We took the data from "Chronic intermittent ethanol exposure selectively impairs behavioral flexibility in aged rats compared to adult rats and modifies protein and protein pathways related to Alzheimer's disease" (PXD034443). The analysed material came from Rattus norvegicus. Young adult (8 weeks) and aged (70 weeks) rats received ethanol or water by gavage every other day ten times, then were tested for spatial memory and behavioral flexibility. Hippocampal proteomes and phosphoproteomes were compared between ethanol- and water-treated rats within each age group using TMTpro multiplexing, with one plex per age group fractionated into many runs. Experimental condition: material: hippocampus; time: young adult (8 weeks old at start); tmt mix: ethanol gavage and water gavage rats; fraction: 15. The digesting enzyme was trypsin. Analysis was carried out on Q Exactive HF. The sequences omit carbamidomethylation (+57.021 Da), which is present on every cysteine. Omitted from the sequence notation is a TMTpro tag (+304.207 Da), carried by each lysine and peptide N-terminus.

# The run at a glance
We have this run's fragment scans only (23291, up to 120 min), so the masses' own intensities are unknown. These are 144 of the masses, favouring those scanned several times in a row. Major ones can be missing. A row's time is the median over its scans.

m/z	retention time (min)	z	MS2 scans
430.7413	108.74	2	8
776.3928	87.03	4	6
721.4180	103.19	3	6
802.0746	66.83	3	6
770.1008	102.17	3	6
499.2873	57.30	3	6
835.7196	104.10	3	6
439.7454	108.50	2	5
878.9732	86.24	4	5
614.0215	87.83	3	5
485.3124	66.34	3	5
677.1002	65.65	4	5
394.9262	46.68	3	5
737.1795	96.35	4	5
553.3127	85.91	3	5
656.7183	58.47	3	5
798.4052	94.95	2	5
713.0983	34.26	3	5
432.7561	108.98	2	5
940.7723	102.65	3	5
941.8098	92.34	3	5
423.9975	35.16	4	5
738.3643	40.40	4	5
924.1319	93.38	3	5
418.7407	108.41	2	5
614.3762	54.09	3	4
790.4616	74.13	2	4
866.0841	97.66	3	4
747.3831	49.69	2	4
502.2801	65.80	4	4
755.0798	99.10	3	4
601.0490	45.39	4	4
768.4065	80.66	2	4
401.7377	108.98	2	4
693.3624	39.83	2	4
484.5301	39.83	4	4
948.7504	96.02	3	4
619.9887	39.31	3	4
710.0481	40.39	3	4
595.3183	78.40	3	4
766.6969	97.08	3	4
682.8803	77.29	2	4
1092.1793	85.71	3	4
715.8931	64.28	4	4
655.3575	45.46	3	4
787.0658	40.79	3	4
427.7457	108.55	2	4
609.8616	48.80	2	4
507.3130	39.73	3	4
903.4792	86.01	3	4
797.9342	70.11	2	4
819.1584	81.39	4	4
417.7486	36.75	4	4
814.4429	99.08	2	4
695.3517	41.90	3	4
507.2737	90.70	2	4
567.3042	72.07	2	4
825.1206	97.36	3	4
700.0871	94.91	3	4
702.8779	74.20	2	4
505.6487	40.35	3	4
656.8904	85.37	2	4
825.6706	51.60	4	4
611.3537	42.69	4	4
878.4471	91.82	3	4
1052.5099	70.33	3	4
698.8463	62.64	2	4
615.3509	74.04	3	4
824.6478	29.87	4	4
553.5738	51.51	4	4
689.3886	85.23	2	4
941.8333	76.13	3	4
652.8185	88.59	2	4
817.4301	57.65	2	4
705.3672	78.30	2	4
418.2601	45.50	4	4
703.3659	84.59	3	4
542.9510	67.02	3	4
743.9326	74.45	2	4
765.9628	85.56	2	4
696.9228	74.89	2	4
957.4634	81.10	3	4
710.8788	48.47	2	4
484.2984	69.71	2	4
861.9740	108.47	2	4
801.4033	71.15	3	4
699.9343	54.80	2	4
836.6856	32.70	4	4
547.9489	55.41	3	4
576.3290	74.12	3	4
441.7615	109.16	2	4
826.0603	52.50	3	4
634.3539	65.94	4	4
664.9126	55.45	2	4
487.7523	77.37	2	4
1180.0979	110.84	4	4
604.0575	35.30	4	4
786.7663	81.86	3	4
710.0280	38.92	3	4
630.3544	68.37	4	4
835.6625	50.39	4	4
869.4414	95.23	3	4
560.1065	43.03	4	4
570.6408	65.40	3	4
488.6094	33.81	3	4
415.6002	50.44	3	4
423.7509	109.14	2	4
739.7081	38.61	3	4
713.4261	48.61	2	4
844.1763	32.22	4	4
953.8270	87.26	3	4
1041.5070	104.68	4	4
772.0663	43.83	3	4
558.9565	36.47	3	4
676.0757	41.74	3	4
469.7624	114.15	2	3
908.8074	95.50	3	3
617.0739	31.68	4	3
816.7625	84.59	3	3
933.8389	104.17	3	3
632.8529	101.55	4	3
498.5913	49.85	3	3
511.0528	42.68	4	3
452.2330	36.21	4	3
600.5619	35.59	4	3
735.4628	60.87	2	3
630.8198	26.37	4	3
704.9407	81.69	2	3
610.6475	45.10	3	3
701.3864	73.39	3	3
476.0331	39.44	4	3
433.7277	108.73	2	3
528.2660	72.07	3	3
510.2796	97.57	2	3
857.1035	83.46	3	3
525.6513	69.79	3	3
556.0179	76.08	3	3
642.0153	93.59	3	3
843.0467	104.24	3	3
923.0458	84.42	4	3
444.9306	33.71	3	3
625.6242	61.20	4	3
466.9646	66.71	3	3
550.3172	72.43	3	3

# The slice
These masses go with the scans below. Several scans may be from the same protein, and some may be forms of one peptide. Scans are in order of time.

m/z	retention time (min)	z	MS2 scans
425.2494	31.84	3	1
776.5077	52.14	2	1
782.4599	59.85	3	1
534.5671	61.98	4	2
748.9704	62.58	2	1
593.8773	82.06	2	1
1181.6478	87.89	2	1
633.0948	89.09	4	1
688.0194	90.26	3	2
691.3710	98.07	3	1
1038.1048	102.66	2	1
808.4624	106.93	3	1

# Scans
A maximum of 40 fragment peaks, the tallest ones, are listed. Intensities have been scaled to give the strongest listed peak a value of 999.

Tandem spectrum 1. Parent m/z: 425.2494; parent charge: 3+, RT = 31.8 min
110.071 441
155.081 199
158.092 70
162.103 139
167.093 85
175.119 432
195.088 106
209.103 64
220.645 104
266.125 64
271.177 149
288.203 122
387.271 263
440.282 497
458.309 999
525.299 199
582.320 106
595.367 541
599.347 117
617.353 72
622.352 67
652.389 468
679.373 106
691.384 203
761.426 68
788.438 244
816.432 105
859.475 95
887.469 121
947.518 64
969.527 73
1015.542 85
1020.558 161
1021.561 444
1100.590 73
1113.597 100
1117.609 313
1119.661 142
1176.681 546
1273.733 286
Fragment annotation: 175.12 y1 +R, 288.20 y2 +L, 387.27 y3 +V, 458.31 y4 +A, 595.37 y5 +H, 652.39 y6 +G, 622.35 b3 +PGY, 679.37 b4 +G, 816.43 b5 +H, 887.47 b6 +A, 158.09 y1-17, 271.18 y2-17, 788.44 a5, 859.48 a6, 1273.73 p, 167.09 internal GH-28, 195.09 internal GH, 209.10 internal HA, 266.13 internal GHA, 110.07 immonium H
Peptide call: PGYGHAVLR
Confidence in the match: almost certain, 99%
Lower-ranked matches: n/a
Protein: Citrate synthase, mitochondrial (Cs, Q8VHF5)

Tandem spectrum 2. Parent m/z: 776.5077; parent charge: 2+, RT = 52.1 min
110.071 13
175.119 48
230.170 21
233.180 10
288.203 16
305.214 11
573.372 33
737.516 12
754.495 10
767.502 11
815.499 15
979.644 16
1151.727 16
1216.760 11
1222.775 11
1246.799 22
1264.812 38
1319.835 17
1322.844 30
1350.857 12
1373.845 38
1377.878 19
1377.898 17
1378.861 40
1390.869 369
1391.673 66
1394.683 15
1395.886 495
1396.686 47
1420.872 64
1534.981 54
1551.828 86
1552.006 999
Fragment annotation: 175.12 y1 +R, 288.20 y2 +I, 573.37 y5 +ATL, 815.50 y7 +LE, 737.52 b1 +K, 979.64 b3 +LE, 1151.73 b5 +AT, 1264.81 b6 +L, 1377.90 b7 +I, 1246.80 b6-18, 767.50 p-18^2, 1552.01 p, 305.21 whole tag
Peptide call: KLEATLIR
Confidence in the match: highly likely, 90%
Lower-ranked matches: n/a
Protein: Dipeptidyl peptidase 2 (Dpp7, Q9EPB1)

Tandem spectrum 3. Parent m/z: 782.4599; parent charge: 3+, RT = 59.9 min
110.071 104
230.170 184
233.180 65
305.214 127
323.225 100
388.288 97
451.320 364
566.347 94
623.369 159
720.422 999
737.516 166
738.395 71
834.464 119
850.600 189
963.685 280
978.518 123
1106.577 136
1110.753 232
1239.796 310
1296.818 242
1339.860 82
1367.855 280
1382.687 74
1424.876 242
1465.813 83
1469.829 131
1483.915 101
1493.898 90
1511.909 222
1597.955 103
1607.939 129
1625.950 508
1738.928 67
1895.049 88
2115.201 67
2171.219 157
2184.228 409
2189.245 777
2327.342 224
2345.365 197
Fragment annotation: 451.32 y1 +K, 566.35 y2 +D, 623.37 y3 +G, 720.42 y4 +P, 834.46 y5 +N, 978.52 y7 +GS, 1106.58 y9 +GA, 1382.69 y11 +FE, 737.52 b1 +K, 850.60 b2 +L, 963.69 b3 +L, 1110.75 b4 +F, 1239.80 b5 +E, 1296.82 b6 +G, 1367.86 b7 +A, 1424.88 b8 +G, 1511.91 b9 +S, 1625.95 b10 +N, 1895.05 b13 +PGD, 1493.90 b9-18, 1607.94 b10-18, 1339.86 a7, 1483.92 a9, 1597.96 a10, 2345.37 p, 305.21 whole tag
Peptide call: KLLFEGAGSNPGDK
Confidence in the match: almost certain, 99%
Lower-ranked matches: n/a
Protein: ATPase H+ transporting V0 subunit D1 (Atp6v0d1, F7FFW7)

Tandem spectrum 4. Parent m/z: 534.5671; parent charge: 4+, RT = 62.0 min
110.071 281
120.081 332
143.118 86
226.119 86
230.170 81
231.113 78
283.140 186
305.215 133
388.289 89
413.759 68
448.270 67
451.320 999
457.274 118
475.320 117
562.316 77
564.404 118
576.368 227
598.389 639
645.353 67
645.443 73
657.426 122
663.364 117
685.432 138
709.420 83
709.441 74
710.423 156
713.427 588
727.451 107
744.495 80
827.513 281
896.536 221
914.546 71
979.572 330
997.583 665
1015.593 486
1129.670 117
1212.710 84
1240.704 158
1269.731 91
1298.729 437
Fragment annotation: 451.32 y1 +K, 598.39 y2 +F, 475.32 b2 +VA, 576.37 b3 +T, 713.43 b4 +H, 413.76 b5^2 +L, 457.27 b6^2 +S, 709.42 y3-17, 448.27 b6-18^2, 685.43 a4, 226.12 internal PQ, 283.14 internal PQG, 110.07 immonium H, 120.08 immonium F, 305.22 whole tag
Peptide call: VATHLSTPQGLQFK
Confidence in the match: almost certain, 99%
Lower-ranked matches: n/a
Protein: Tenascin-R (Tnr, Q05546)

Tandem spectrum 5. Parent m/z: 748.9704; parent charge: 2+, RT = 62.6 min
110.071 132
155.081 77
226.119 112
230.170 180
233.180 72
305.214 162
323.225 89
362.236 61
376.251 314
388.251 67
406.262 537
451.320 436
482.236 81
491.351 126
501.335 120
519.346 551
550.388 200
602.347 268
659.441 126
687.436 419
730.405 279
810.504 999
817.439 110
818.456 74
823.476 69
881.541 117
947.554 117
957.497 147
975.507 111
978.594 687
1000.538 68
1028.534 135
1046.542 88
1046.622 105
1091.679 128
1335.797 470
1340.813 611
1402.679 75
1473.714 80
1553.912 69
Fragment annotation: 451.32 y1 +K, 550.39 y2 +V, 810.50 y4 +PY, 881.54 y5 +A, 978.59 y6 +P, 1091.68 y7 +L, 406.26 b1 +T, 519.35 b2 +L, 687.44 b4 +PA, 947.55 b6 +PY, 1046.62 b7 +V, 501.34 b2-18, 491.35 a2, 659.44 a4, 305.21 whole tag
Peptide call: TLPAPYVK
Confidence in the match: almost certain, 99%
Lower-ranked matches: n/a
Protein: Regulating synaptic membrane exocytosis protein 2 (Rims2, Q9JIS1)

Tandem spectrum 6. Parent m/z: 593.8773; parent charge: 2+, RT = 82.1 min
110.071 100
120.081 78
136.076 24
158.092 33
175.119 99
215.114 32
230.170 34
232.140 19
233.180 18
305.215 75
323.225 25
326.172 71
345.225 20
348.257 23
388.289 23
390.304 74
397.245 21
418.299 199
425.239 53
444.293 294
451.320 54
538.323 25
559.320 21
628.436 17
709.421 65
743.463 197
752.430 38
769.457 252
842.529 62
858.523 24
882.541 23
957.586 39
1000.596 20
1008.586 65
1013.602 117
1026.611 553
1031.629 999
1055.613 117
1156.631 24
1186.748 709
Fragment annotation: 175.12 y1 +R, 232.14 y2 +G, 345.23 y3 +L, 444.29 y4 +V, 559.32 y5 +D, 769.46 y7 +PL, 418.30 b1 +L, 628.44 b3 +PL, 743.46 b4 +D, 842.53 b5 +V, 158.09 y1-17, 215.11 y2-17, 752.43 y7-17, 390.30 a1, 1186.75 p, 326.17 internal PLD, 425.24 internal PLDV, 538.32 internal PLDVL, 305.22 whole tag
Peptide call: LPLDVLGR
Confidence in the match: about even, 50%
Lower-ranked matches: LPLDVIGR (about even, 50%)
The I/L forms fit the peaks equally well.
Protein: Tubulin-specific chaperone E (Tbce, Q5FVQ9)

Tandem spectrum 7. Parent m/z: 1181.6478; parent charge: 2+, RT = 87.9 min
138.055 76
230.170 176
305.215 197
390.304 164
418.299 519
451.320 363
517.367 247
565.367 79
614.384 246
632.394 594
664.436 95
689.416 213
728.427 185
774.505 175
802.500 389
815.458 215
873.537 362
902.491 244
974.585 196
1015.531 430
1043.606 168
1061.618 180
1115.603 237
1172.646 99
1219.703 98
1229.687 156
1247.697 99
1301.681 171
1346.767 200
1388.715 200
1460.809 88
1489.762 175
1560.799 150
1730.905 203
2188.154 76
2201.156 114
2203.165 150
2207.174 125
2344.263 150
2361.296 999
Fragment annotation: 451.32 y1 +K, 614.38 y2 +Y, 728.43 y3 +N, 815.46 y4 +S, 902.49 y5 +S, 1115.60 y7 +VN, 1301.68 y8 +W, 1388.72 y9 +S, 1489.76 y10 +T, 1560.80 y11 +A, 1730.91 y13 +GL, 418.30 b1 +L, 517.37 b2 +V, 632.39 b3 +D, 689.42 b4 +G, 802.50 b5 +L, 873.54 b6 +A, 974.59 b7 +T, 1061.62 b8 +S, 1247.70 b9 +W, 1346.77 b10 +V, 1460.81 b11 +N, 1043.61 b8-18, 1229.69 b9-18, 390.30 a1, 774.51 a5, 1219.70 a9, 1172.65 p-18^2, 305.22 whole tag
Peptide call: LVDGLATSWVNSSNYK
Confidence in the match: almost certain, 99%
Lower-ranked matches: n/a
Protein: Cytoplasmic linker associated protein 1 (Clasp1, F1LNQ9)

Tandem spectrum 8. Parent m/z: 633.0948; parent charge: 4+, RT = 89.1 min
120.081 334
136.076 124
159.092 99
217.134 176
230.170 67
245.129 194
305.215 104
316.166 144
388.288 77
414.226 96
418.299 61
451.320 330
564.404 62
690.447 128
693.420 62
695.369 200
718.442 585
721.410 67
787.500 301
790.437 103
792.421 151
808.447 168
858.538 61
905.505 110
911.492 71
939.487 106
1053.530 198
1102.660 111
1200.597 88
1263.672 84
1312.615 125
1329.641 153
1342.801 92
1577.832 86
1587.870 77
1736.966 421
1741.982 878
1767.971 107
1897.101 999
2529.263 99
Fragment annotation: nothing assigned
Peptide call: unidentified

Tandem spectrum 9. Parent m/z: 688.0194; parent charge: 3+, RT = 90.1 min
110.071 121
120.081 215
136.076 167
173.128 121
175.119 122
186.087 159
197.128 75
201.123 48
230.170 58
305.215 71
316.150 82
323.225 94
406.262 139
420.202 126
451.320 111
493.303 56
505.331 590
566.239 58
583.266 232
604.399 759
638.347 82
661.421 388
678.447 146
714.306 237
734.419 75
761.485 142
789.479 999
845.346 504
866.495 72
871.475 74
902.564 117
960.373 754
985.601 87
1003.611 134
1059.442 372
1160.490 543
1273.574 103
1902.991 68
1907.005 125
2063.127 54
Fragment annotation: 175.12 y1 +R, 420.20 y4 +GGM, 583.27 y5 +Y, 714.31 y6 +M, 845.35 y7 +M, 960.37 y8 +D, 1059.44 y9 +V, 1160.49 y10 +T, 1273.57 y11 +I, 406.26 b1 +T, 505.33 b2 +V, 604.40 b3 +V, 661.42 b4 +G, 789.48 b5 +Q, 902.56 b6 +I, 1003.61 b7 +T, 566.24 y5-17, 985.60 b7-18, 761.49 a5, 173.13 internal TV-28, 186.09 internal GQ, 201.12 internal TV, 316.15 internal TVD, 136.08 immonium Y, 305.22 whole tag
Peptide call: TVVGQITVDMMYGGMR
Confidence in the match: almost certain, 99%
Lower-ranked matches: n/a
Protein: Citrate synthase, mitochondrial (Cs, Q8VHF5)

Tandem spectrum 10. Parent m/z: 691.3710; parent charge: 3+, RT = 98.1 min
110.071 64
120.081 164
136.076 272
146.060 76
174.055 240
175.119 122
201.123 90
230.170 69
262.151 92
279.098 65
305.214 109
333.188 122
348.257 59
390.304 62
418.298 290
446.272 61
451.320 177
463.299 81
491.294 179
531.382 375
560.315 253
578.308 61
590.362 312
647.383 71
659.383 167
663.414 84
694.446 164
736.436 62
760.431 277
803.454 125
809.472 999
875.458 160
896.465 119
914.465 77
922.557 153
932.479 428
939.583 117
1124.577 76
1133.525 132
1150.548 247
Fragment annotation: 175.12 y1 +R, 262.15 y2 +S, 333.19 y3 +A, 446.27 y4 +I, 560.32 y5 +N, 659.38 y6 +V, 760.43 y7 +T, 875.46 y8 +D, 932.48 y9 +G, 1150.55 y10 +W[+31.9898], 418.30 b1 +L, 531.38 b2 +L, 694.45 b3 +Y, 809.47 b4 +D, 922.56 b5 +I, 914.47 y9-18, 1133.53 y10-17, 390.30 a1, 201.12 internal TV, 279.10 internal YD, 136.08 immonium Y, 305.21 whole tag
Peptide call: LLYDIW[+31.9898]GDTVNIASR
Confidence in the match: highly likely, 90%
Lower-ranked matches: n/a
Protein: Adenylate cyclase type 9 (Adcy9, M0R5U4)

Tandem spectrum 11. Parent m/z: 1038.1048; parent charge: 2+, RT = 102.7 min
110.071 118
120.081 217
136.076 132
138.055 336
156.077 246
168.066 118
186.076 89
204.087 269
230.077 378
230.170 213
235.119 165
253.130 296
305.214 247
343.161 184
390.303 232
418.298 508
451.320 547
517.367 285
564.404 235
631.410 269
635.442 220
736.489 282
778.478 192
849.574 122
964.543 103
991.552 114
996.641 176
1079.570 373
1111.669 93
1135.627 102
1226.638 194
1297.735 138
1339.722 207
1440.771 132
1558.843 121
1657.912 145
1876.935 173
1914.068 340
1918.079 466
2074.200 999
Fragment annotation: 451.32 y1 +K, 564.40 y2 +L, 635.44 y3 +A, 736.49 y4 +T, 849.57 y5 +L, 996.64 y6 +F, 1111.67 y7 +D, 1297.74 y9 +GE, 1558.84 y11 +NF, 1657.91 y12 +V, 418.30 b1 +I, 517.37 b2 +V, 631.41 b3 +N, 778.48 b4 +F, 964.54 b6 +GE, 1079.57 b7 +D, 1226.64 b8 +F, 1339.72 b9 +L, 1440.77 b10 +T, 390.30 a1, 120.08 immonium F, 305.21 whole tag
Peptide call: IVNFGEDFLTALK
Confidence in the match: almost certain, 99%
Lower-ranked matches: n/a
Protein: Tubulin-specific chaperone E (Tbce, Q5FVQ9)

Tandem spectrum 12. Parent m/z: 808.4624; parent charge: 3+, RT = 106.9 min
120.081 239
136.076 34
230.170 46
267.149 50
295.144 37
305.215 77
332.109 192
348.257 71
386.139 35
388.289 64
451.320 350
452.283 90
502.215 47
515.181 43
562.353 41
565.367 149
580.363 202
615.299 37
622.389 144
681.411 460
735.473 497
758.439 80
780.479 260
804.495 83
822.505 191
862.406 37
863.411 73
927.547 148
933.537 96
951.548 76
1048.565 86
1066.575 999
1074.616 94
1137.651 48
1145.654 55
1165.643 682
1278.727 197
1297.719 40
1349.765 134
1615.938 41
Fragment annotation: 451.32 y1 +K, 580.36 y2 +E, 681.41 y3 +T, 780.48 y4 +V, 927.55 y5 +F, 1074.62 y6 +F, 1145.65 y7 +A, 452.28 b1 +F, 565.37 b2 +I, 622.39 b3 +G, 735.47 b4 +L, 822.51 b5 +S, 951.55 b6 +E, 1066.58 b7 +D, 1165.64 b8 +V, 1278.73 b9 +I, 1349.77 b10 +A, 562.35 y2-18, 804.50 b5-18, 933.54 b6-18, 1048.57 b7-18, 1137.65 a8, 267.15 internal FF-28, 295.14 internal FF, 332.11 internal SED, 120.08 immonium F, 305.22 whole tag
Peptide call: FIGLSEDVIAFFVTEK
Confidence in the match: almost certain, 99%
Lower-ranked matches: n/a
Protein: GRB2 associated regulator of MAPK1 subtype 1 (Garem1, A0A8I6AHF4)

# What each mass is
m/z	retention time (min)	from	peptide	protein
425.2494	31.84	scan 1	PGYGHAVLR	Cs
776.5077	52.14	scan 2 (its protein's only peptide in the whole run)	KLEATLIR	Dpp7 (rests on one peptide)
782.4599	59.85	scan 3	KLLFEGAGSNPGDK	Atp6v0d1
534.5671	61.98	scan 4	VATHLSTPQGLQFK	Tnr
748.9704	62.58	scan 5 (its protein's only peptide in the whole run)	TLPAPYVK	Rims2 (rests on one peptide)
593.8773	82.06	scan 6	LPLDVLGR (I or L uncertain)	Tbce
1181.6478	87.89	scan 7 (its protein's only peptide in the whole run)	LVDGLATSWVNSSNYK	Clasp1 (rests on one peptide)
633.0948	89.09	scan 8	unlabelled	-
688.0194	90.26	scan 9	TVVGQITVDMMYGGMR	Cs
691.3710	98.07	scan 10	LLYDIW[+31.9898]GDTVNIASR	Adcy9
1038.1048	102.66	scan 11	IVNFGEDFLTALK	Tbce
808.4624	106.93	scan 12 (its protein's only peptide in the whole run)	FIGLSEDVIAFFVTEK	Garem1 (rests on one peptide)

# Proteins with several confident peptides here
- Scans 1 and 9: 2 peptides of Citrate synthase, mitochondrial (Cs, Q8VHF5). These scans cover residues 58-73 and 343-351 of its 466 residues.
- Scans 6 and 11: 2 peptides of Tubulin-specific chaperone E (Tbce, Q5FVQ9). These scans cover residues 5-12 and 74-86 of its 524 residues.